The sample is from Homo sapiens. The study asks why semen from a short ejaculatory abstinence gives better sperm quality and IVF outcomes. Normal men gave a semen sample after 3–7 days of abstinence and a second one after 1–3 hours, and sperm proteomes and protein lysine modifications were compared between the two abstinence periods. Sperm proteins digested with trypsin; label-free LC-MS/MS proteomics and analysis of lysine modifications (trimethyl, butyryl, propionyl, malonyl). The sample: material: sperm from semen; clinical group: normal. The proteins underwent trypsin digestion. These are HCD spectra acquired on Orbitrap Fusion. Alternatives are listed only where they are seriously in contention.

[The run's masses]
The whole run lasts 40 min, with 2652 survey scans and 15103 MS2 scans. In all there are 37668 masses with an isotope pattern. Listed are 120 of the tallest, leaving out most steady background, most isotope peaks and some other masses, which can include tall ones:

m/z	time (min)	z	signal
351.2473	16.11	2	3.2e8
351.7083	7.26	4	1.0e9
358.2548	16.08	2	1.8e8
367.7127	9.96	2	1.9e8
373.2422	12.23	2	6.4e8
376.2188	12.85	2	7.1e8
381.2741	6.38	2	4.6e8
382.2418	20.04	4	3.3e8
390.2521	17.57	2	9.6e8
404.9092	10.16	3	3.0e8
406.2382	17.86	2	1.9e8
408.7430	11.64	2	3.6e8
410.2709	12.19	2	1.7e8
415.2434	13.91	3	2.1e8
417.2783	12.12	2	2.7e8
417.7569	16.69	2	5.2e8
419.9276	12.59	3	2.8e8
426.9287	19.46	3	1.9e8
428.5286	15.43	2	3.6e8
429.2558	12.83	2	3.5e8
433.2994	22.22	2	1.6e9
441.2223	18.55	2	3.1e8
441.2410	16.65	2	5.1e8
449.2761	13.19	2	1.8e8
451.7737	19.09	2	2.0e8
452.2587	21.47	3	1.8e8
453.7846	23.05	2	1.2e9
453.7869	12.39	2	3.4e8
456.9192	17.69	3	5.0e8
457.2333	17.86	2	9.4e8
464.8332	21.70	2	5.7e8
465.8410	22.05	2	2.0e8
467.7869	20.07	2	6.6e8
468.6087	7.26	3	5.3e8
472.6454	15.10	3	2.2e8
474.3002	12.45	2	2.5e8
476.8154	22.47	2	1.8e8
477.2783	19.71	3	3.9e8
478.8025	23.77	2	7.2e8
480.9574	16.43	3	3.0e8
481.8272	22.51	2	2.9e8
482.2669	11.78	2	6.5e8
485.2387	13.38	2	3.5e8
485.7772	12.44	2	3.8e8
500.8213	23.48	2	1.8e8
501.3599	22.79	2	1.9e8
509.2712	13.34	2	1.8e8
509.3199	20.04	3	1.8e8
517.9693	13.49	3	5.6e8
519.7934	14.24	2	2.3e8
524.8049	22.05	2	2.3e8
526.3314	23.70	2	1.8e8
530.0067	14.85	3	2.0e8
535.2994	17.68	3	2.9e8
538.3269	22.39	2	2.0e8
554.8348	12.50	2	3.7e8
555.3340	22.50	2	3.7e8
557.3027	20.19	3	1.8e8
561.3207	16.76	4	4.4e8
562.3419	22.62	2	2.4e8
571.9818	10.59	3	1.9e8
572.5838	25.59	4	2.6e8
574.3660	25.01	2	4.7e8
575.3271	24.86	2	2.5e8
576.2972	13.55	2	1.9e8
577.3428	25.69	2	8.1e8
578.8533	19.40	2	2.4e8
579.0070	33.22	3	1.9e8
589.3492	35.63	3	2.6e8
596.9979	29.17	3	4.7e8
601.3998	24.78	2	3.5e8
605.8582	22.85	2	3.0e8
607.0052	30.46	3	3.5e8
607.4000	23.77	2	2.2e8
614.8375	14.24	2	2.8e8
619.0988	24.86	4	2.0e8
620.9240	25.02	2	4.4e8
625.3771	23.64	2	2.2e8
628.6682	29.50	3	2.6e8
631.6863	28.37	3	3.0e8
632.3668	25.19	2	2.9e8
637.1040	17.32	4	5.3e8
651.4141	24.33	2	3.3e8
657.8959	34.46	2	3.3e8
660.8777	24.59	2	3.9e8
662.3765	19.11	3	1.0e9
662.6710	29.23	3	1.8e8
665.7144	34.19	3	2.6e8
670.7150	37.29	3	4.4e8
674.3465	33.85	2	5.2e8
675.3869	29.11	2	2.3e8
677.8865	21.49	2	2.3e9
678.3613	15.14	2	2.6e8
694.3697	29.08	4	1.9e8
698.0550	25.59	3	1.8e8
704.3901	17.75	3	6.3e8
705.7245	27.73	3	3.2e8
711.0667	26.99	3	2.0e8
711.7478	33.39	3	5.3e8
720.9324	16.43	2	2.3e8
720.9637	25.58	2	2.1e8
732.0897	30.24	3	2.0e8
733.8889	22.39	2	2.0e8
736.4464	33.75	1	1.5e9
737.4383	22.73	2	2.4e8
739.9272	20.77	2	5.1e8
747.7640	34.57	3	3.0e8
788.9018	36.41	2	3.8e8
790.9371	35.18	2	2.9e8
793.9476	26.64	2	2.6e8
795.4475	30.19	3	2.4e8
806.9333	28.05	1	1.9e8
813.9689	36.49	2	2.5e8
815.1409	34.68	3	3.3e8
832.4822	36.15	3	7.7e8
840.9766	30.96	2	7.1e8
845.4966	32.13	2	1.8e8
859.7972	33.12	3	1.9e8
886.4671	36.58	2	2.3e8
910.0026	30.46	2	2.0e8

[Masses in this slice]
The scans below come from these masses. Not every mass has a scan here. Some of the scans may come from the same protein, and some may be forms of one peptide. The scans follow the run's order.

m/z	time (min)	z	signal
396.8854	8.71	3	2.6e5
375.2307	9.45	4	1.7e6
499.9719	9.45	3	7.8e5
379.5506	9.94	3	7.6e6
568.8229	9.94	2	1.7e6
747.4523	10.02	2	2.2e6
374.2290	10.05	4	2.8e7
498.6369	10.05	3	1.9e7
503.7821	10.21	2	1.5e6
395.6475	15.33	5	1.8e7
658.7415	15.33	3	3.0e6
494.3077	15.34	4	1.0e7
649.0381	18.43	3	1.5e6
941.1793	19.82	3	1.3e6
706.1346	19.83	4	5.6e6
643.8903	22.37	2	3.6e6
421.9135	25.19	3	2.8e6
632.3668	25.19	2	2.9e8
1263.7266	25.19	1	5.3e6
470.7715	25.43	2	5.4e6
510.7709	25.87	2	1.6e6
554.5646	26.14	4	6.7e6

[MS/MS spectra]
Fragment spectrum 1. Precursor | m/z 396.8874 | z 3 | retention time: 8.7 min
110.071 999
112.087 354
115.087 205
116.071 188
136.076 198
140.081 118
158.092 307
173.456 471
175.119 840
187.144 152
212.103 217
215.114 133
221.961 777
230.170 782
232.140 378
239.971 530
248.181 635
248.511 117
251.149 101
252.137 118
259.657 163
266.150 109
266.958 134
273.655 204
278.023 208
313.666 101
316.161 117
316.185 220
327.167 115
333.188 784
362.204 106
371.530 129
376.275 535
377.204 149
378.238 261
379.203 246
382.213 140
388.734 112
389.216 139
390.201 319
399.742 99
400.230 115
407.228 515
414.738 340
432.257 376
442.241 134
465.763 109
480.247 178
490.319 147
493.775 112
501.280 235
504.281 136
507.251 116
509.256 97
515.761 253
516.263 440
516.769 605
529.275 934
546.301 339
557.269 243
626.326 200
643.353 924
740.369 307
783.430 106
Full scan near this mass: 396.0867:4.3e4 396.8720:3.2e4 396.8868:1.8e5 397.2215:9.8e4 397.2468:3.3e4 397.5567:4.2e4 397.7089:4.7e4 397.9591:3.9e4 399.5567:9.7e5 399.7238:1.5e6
Annotation:
  175.119 y1+
  232.140 y2+
  333.188 y3+
  432.257 y4+
  400.230 y7++
  390.201 b1+
  546.301 b2+
  273.655 b2++
  643.353 b3+
  379.203 b4++
  158.092 y1-NH3+
  215.114 y2-NH3+
  316.161 y3-NH3+
  529.275 b2-NH3+
  626.326 b3-NH3+
  313.666 b3-NH3++
  740.369 b4-NH3+
  362.204 a1+
  112.087 R-NH3 immonium
  230.170 tag ion
First choice: [TMT6plex]-C[Carbamidomethyl]RPNVTGR (very strong)

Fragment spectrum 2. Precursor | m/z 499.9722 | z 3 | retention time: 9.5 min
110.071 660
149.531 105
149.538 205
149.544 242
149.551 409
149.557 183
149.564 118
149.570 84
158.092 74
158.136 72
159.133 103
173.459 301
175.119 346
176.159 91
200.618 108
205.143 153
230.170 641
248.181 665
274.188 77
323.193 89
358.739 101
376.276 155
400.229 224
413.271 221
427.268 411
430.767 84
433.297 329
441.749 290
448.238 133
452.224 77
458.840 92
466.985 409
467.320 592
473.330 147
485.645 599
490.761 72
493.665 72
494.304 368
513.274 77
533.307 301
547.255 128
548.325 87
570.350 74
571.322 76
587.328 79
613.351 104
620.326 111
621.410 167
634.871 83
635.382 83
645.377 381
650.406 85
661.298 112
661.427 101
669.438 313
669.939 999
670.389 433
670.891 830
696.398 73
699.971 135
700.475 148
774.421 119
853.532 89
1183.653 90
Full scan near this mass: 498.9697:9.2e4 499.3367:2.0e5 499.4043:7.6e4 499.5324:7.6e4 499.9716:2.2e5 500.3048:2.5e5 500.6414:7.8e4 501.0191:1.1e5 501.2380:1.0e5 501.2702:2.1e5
Annotation:
  376.276 y1+
  433.297 y2+
  548.325 y3+
  645.377 y4+
  323.193 y4++
  570.350 y6++
  358.739 b2++
  853.532 b3+
  427.268 b3++
  533.307 b5++
  110.071 H immonium
  230.170 tag ion
First choice: [TMT6plex]-EK[TMT6plex]HPDGK[TMT6plex] (very strong)

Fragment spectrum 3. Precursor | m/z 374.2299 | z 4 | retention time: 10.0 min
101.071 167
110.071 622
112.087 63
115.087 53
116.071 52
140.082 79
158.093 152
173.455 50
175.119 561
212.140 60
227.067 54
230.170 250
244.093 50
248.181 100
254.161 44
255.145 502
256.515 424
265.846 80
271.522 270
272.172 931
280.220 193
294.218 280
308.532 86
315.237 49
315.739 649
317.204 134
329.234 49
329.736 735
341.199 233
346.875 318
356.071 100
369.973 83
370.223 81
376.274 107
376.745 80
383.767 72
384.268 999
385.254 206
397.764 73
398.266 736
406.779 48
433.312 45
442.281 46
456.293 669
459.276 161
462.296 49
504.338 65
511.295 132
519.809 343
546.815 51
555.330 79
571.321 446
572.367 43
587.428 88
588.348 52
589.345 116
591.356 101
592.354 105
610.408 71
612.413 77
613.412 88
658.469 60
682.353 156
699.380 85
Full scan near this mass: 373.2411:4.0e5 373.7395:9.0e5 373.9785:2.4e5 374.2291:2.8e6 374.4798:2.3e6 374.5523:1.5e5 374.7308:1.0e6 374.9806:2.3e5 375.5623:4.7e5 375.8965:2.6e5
Annotation:
  175.119 y1+
  272.172 y2+
  385.254 y3+
  456.293 y4+
  571.321 y5+
  699.380 y6+
  587.428 b1+
  294.218 b1++
  658.469 b2+
  329.736 b2++
  398.266 b3++
  265.846 b3+++
  462.296 b4++
  308.532 b4+++
  519.809 b5++
  346.875 b5+++
  555.330 b6++
  158.093 y1-NH3+
  254.161 y2-H2O+
  255.145 y2-NH3+
  682.353 y6-NH3+
  511.295 b5-NH3++
  546.815 b6-NH3++
  369.973 precursor-NH3++++
  244.093 internal-QD
  101.071 Q immonium
  110.071 H immonium
  112.087 R-NH3 immonium
  230.170 tag ion
  370.223 precursor-NH3++++ isotope
First choice: [TMT6plex]-K[TMT6plex]AHQDALPR (very strong)

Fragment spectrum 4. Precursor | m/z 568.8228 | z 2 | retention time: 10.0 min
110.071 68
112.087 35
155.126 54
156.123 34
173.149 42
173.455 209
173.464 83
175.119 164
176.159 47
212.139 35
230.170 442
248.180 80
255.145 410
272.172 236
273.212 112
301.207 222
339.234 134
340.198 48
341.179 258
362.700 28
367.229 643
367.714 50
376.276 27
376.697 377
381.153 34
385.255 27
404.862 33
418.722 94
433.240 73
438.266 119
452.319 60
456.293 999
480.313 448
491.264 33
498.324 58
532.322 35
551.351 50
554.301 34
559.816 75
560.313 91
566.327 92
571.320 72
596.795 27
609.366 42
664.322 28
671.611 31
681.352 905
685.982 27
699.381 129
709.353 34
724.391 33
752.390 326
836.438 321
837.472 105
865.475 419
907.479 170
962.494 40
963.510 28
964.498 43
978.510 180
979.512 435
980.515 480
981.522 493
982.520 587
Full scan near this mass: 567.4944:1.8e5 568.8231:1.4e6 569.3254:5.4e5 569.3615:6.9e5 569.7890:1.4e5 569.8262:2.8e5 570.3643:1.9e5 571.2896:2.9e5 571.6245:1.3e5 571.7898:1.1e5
Compared with scan 3, this peptide measures about 357.26 Da lighter. Recurring here: scan 3's y1+, y2+, y3+, y4+, y5+ and y6+. Moved by the same mass, divided by the ion's charge: that scan's b2+ to 301.207 (b1+ here), b5++ to 341.179 (b4++ here), b6++ to 376.697 (b5++ here).
Annotation:
  175.119 y1+
  272.172 y2+
  385.255 y3+
  456.293 y4+
  571.320 y5+
  699.381 y6+
  836.438 y7+
  418.722 y7++
  301.207 b1+
  438.266 b2+
  566.327 b3+
  681.352 b4+
  341.179 b4++
  752.390 b5+
  376.697 b5++
  865.475 b6+
  433.240 b6++
  255.145 y2-NH3+
  664.322 b4-NH3+
  273.212 a1+
  724.391 a5+
  559.816 precursor-H2O++
  560.313 precursor-NH3++
  381.153 internal-HQD
  110.071 H immonium
  112.087 R-NH3 immonium
  230.170 tag ion
First choice: [TMT6plex]-AHQDALPR (very strong)

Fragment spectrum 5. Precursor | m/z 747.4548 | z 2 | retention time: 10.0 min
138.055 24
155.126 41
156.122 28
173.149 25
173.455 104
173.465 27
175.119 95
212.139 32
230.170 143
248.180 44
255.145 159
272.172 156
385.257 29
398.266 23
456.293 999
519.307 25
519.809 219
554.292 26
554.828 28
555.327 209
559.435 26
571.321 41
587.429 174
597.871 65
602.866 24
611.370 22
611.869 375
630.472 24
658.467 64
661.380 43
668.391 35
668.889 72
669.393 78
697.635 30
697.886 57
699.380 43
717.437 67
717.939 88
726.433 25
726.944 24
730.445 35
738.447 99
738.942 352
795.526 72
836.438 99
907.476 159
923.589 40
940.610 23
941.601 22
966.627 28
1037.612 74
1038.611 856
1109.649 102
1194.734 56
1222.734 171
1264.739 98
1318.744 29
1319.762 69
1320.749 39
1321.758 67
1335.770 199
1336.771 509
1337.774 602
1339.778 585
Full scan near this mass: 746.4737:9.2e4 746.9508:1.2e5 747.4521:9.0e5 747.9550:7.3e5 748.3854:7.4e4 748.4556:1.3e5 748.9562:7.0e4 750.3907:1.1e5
Same neutral mass as scan 3, at another charge and at about the same time. The peaks in common include scan 3's b5++, b6++, y1+, y2+, y3+, y4+, y5+ and y6+.
Annotation:
  175.119 y1+
  272.172 y2+
  385.257 y3+
  456.293 y4+
  571.321 y5+
  699.380 y6+
  836.438 y7+
  907.476 y8+
  587.429 b1+
  658.467 b2+
  795.526 b3+
  923.589 b4+
  1038.611 b5+
  519.809 b5++
  1109.649 b6+
  555.327 b6++
  1222.734 b7+
  611.869 b7++
  255.145 y2-NH3+
  554.292 y5-NH3+
  602.866 b7-H2O++
  559.435 a1+
  630.472 a2+
  1194.734 a7+
  738.447 precursor-H2O++
  738.942 precursor-NH3++
  230.170 tag ion
First choice: [TMT6plex]-K[TMT6plex]AHQDALPR (very strong)

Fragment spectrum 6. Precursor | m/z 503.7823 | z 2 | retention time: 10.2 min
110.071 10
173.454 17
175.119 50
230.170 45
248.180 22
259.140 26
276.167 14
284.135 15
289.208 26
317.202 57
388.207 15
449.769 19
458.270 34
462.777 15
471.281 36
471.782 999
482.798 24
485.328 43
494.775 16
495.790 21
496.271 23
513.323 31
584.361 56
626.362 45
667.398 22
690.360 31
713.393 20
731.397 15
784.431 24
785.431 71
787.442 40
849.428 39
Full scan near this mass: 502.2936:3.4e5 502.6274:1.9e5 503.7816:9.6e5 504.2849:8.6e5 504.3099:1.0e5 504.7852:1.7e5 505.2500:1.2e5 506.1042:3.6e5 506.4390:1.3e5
Annotation:
  175.119 y1+
  276.167 y2+
  690.360 y6+
  317.202 b1+
  513.323 b3+
  584.361 b4+
  731.397 b5+
  259.140 y2-NH3+
  626.362 y6-CH4SO+
  667.398 b5-CH4SO+
  289.208 a1+
  485.328 a3+
  471.782 precursor-CH4SO++
  494.775 precursor-H2O++
  230.170 tag ion
First choice: [TMT6plex]-SPVAM[Oxidation]TR (very strong)

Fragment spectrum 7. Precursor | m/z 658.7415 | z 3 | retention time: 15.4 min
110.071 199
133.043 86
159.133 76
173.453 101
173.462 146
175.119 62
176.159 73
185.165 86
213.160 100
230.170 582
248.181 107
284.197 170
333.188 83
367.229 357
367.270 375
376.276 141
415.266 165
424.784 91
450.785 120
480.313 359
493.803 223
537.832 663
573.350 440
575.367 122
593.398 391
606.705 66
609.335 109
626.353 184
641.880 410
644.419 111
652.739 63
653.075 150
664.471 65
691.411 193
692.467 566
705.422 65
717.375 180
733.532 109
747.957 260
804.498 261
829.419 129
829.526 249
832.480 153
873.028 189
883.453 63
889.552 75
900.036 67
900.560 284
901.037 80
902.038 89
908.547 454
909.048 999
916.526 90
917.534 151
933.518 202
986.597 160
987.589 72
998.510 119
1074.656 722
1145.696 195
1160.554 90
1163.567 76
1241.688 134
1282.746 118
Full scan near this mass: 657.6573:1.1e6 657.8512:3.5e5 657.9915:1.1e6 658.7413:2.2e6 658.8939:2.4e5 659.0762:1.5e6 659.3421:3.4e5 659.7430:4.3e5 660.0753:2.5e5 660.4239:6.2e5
Annotation:
  376.276 y1+
  733.532 y2+
  367.270 y2++
  424.784 y3++
  1074.656 y5+
  537.832 y5++
  1145.696 y6+
  573.350 y6++
  1282.746 y7+
  641.880 y7++
  691.411 y8++
  747.957 y9++
  804.498 y10++
  367.229 b1+
  480.313 b2+
  593.398 b3+
  692.467 b4+
  829.526 b5+
  415.266 b5++
  900.560 b6+
  450.785 b6++
  1241.688 b9+
  664.471 a4+
  652.739 precursor-H2O+++
  185.165 internal-LV-CO
  213.160 internal-LV
  110.071 H immonium
  230.170 tag ion
First choice: [TMT6plex]-HLLVHAPEDK[TMT6plex]K[TMT6plex] (very strong)

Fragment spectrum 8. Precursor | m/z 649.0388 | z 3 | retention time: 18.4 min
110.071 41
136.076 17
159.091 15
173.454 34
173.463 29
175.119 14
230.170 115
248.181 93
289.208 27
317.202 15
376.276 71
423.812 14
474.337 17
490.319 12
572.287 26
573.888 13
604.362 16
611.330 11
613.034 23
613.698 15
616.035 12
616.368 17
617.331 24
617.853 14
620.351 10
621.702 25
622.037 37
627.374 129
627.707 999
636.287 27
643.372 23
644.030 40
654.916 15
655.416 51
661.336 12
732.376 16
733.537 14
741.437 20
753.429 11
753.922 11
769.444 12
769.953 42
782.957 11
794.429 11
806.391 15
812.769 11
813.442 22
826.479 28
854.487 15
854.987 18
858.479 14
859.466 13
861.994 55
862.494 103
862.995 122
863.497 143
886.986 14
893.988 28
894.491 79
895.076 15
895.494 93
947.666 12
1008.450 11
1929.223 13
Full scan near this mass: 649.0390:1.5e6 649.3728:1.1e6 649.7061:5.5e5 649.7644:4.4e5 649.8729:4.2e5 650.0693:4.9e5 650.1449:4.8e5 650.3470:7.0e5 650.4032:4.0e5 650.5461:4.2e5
Annotation:
  376.276 y1+
  733.537 y2+
  423.812 y3++
  947.666 y4+
  474.337 y4++
  573.888 y6++
  655.416 y7++
  741.437 y9++
  317.202 b1+
  636.287 b4+
  572.287 b4-CH4SO+
  806.391 b6-CH4SO+
  289.208 a1+
  627.707 precursor-CH4SO+++
  136.076 Y immonium
  230.170 tag ion
First choice: [TMT6plex]-SM[Oxidation]GDYAQTLK[TMT6plex]K[TMT6plex] (strong)

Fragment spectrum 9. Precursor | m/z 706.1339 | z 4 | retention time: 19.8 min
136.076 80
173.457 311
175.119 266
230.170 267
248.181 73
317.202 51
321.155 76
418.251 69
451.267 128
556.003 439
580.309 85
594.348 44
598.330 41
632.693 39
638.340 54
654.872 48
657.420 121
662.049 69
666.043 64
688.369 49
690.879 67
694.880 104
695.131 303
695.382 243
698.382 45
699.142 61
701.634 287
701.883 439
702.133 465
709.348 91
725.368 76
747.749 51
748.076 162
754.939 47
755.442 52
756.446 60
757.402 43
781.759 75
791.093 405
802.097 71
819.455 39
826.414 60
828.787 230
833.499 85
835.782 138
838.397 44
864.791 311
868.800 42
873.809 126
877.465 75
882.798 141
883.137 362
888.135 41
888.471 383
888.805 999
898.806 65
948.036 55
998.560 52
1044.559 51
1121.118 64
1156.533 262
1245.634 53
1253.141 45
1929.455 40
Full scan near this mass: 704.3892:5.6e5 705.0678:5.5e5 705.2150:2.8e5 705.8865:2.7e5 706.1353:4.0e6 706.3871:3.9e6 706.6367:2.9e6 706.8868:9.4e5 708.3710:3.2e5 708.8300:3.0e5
Annotation:
  175.119 y1+
  451.267 y3+
  580.309 y4+
  709.348 y5+
  838.397 y6+
  598.330 y7++
  654.872 y8++
  833.499 y9++
  556.003 y9+++
  594.348 y10+++
  948.036 y11++
  998.560 y12++
  666.043 y12+++
  1121.118 y15++
  747.749 y15+++
  802.097 y16+++
  835.782 y17+++
  317.202 b1+
  418.251 b2+
  638.340 b4+
  725.368 b5+
  826.414 b6+
  1156.533 b9+
  757.402 b10++
  662.049 b12+++
  748.076 b14+++
  791.093 b15+++
  828.787 b16+++
  883.137 b17+++
  321.155 y2-NH3+
  701.634 precursor-H2O++++
  701.883 precursor-NH3++++
  136.076 Y immonium
  230.170 tag ion
  702.133 precursor-NH3++++ isotope
First choice: [TMT6plex]-STYGSTTNDK[TMT6plex]LK[TMT6plex]EEELYR (very strong)

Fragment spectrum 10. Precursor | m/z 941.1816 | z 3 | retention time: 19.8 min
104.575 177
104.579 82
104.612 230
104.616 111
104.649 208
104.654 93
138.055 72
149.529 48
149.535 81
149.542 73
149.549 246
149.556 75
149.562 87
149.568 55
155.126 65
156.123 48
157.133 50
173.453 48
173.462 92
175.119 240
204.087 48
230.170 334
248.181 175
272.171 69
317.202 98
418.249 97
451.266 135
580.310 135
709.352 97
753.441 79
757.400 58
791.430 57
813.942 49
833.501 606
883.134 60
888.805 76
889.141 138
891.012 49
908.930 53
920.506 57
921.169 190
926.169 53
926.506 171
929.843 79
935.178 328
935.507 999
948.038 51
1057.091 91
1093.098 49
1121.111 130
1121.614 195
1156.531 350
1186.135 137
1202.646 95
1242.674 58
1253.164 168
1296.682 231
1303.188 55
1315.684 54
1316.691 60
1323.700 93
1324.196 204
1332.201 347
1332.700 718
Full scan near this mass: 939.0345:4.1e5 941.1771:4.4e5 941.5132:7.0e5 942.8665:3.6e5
The same neutral mass as scan 9, at another charge and at about the same time. Recurring here: that scan's b10++, y1+, y3+, y4+, y5+, y9++, y11++ and y15++.
Annotation:
  175.119 y1+
  451.266 y3+
  580.310 y4+
  709.352 y5+
  833.501 y9++
  891.012 y10++
  948.038 y11++
  1121.111 y15++
  1202.646 y16++
  1253.164 y17++
  317.202 b1+
  418.249 b2+
  1156.531 b9+
  757.400 b10++
  813.942 b11++
  1057.091 b13++
  1121.614 b14++
  1186.135 b15++
  1242.674 b16++
  1324.196 b17++
  1315.684 b17-NH3++
  935.178 precursor-H2O+++
  935.507 precursor-NH3+++
  230.170 tag ion
First choice: [TMT6plex]-STYGSTTNDK[TMT6plex]LK[TMT6plex]EEELYR (very strong)

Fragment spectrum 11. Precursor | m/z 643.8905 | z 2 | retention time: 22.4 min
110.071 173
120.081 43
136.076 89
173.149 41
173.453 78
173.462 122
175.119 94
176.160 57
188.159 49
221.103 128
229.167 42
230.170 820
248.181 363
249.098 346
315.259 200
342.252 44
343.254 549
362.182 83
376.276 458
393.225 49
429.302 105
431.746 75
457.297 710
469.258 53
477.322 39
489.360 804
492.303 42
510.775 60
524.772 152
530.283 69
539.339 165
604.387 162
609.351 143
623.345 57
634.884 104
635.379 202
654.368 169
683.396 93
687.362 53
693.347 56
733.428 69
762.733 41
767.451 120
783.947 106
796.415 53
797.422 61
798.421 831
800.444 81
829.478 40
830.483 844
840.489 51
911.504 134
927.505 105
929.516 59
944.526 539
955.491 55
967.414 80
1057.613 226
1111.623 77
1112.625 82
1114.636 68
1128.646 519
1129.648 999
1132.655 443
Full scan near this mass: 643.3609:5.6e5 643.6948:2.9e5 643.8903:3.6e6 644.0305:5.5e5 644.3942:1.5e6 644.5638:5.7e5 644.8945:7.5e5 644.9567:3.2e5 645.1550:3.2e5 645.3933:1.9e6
Annotation:
  376.276 y1+
  489.360 y2+
  604.387 y3+
  733.428 y4+
  830.483 y5+
  944.526 y6+
  343.254 b1+
  457.297 b2+
  683.396 b4+
  798.421 b5+
  911.504 b6+
  927.505 y6-NH3+
  315.259 a1+
  429.302 a2+
  634.884 precursor-H2O++
  635.379 precursor-NH3++
  230.170 tag ion
First choice: [TMT6plex]-LNPEDIK[TMT6plex] (very strong)

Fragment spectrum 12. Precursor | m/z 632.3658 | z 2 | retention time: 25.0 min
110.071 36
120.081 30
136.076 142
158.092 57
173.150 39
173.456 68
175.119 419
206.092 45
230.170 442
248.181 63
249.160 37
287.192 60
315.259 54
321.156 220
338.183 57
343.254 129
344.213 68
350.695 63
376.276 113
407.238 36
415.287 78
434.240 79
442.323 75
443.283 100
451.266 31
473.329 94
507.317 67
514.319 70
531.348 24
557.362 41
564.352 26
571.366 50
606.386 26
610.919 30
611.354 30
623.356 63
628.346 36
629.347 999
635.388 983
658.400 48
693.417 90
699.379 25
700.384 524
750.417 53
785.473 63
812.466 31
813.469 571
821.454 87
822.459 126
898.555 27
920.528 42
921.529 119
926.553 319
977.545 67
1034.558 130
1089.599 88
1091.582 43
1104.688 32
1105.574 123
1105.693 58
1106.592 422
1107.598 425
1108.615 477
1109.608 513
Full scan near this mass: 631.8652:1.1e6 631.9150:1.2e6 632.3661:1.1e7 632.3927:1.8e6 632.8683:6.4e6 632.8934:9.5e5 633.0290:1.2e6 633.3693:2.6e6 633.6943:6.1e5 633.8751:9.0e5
Annotation:
  175.119 y1+
  338.183 y2+
  451.266 y3+
  564.352 y4+
  635.388 y5+
  750.417 y6+
  821.454 y7+
  920.528 y8+
  977.545 y9+
  287.192 b1+
  344.213 b2+
  443.283 b3+
  514.319 b4+
  629.347 b5+
  700.384 b6+
  813.469 b7+
  926.553 b8+
  158.092 y1-NH3+
  321.156 y2-NH3+
  434.240 y3-NH3+
  415.287 a3+
  785.473 a7+
  898.555 a8+
  136.076 Y immonium
  230.170 tag ion
First choice: [TMT6plex]-GGVADALLYR (very strong)

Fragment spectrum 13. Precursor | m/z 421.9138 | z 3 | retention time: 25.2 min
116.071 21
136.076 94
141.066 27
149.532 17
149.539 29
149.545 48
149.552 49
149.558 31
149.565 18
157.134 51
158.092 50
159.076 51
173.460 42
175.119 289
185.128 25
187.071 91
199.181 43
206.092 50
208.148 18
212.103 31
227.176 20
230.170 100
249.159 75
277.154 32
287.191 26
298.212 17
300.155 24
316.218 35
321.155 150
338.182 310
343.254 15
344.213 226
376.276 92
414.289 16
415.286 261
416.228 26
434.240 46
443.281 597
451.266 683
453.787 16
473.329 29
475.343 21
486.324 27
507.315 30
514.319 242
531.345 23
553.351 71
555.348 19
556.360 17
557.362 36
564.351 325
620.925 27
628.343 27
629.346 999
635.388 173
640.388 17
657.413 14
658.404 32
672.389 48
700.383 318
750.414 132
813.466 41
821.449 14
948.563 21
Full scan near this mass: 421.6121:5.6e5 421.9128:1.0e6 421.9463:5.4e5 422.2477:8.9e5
Same neutral mass as scan 12, at another charge and at about the same time. Recurring here: scan 12's b7+, y1+, y2+, y3+, y4+, y5+, y6+ and y7+.
Annotation:
  175.119 y1+
  338.182 y2+
  451.266 y3+
  564.351 y4+
  635.388 y5+
  750.414 y6+
  821.449 y7+
  287.191 b1+
  344.213 b2+
  443.281 b3+
  514.319 b4+
  629.346 b5+
  700.383 b6+
  813.466 b7+
  158.092 y1-NH3+
  321.155 y2-NH3+
  434.240 y3-NH3+
  316.218 a2+
  415.286 a3+
  486.324 a4+
  672.389 a6+
  157.134 internal-AL-CO
  159.076 internal-AD-CO
  185.128 internal-AL
  187.071 internal-AD
  199.181 internal-LL-CO
  227.176 internal-LL
  249.159 internal-LY-CO
  277.154 internal-LY
  298.212 internal-ALL
  300.155 internal-DAL
  136.076 Y immonium
  230.170 tag ion
First choice: [TMT6plex]-GGVADALLYR (very strong)

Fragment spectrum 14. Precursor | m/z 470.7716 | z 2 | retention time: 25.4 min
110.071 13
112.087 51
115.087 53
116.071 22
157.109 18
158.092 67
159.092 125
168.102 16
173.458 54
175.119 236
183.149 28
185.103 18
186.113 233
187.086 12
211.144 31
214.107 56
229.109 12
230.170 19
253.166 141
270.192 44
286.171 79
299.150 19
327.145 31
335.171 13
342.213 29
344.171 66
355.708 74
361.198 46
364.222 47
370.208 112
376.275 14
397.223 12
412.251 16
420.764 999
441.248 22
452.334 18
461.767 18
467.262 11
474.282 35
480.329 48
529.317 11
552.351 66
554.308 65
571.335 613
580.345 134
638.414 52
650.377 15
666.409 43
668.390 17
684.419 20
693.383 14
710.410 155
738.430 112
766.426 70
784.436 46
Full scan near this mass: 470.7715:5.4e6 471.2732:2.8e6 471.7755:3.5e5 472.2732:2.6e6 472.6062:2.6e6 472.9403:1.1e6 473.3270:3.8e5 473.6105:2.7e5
Annotation: -
First choice: unidentified

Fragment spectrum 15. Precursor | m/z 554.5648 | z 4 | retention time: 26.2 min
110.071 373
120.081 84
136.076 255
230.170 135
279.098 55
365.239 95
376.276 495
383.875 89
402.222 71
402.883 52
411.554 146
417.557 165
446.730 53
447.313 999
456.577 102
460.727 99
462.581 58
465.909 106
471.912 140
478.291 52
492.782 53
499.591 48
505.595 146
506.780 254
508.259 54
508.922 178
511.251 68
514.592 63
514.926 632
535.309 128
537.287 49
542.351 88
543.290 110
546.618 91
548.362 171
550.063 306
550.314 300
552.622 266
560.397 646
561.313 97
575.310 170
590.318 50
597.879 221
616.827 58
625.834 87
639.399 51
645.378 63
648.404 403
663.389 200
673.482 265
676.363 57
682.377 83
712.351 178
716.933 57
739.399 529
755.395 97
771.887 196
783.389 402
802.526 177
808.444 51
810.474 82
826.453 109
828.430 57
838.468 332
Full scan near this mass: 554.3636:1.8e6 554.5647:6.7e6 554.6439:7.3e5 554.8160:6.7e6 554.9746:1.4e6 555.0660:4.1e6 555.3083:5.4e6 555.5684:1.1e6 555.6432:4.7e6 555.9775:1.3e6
Annotation: -
First choice: no confident match
Several fragments fit a peptide of similar m/z: [TMT6plex]-AAYFGVYDTAK[TMT6plex] [z=3] - y1+ 376.276, y2+ 447.313, b3+ 535.309, y3+ 548.362, y4+ 663.389, b4+ 682.377, b5+ 739.399, y5+ 826.453, b6+ 838.468

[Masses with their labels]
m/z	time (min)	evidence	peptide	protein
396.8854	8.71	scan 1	[TMT6plex]-C[Carbamidomethyl]RPNVTGR	LAMA5
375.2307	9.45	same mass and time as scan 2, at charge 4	[TMT6plex]-EK[TMT6plex]HPDGK[TMT6plex]	ACLY
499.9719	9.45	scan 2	[TMT6plex]-EK[TMT6plex]HPDGK[TMT6plex]	ACLY
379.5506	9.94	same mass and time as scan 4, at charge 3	[TMT6plex]-AHQDALPR	CRAT
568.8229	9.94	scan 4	[TMT6plex]-AHQDALPR	CRAT
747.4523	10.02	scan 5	[TMT6plex]-K[TMT6plex]AHQDALPR	CRAT
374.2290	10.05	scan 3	[TMT6plex]-K[TMT6plex]AHQDALPR	CRAT
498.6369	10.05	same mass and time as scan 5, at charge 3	[TMT6plex]-K[TMT6plex]AHQDALPR	CRAT
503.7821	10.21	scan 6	[TMT6plex]-SPVAM[Oxidation]TR	LAMA5
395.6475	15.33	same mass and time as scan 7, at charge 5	[TMT6plex]-HLLVHAPEDK[TMT6plex]K[TMT6plex]	ACLY
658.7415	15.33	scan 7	[TMT6plex]-HLLVHAPEDK[TMT6plex]K[TMT6plex]	ACLY
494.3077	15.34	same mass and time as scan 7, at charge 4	[TMT6plex]-HLLVHAPEDK[TMT6plex]K[TMT6plex]	ACLY
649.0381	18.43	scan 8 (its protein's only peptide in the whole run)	[TMT6plex]-SM[Oxidation]GDYAQTLK[TMT6plex]K[TMT6plex]	TMEM209 (rests on one peptide)
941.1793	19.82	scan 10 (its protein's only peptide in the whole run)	[TMT6plex]-STYGSTTNDK[TMT6plex]LK[TMT6plex]EEELYR	FAM161A (rests on one peptide)
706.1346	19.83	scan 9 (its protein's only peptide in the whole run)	[TMT6plex]-STYGSTTNDK[TMT6plex]LK[TMT6plex]EEELYR	FAM161A (rests on one peptide)
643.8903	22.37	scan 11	[TMT6plex]-LNPEDIK[TMT6plex]	ACLY
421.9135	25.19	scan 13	[TMT6plex]-GGVADALLYR	COX7A2
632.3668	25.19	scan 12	[TMT6plex]-GGVADALLYR	COX7A2
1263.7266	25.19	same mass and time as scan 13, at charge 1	[TMT6plex]-GGVADALLYR	COX7A2
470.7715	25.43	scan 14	not assigned	-
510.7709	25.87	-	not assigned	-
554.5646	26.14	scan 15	not assigned	-

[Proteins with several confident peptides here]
- Scans 1 and 6: 2 peptides of Laminin subunit alpha-5 (LAMA5, O15230). These scans cover residues 1552-1559 and 3673-3679 of its 3695 residues.
- Scans 2, 7 and 11: 3 peptides of ATP-citrate synthase (ACLY, P53396). These scans cover residues 160-166, 168-178 and 330-336 of its 1101 residues.
- Scans 3, 4 and 5: 2 peptides of Carnitine O-acetyltransferase (CRAT, P43155). These scans cover residues 29-37 of its 626 residues.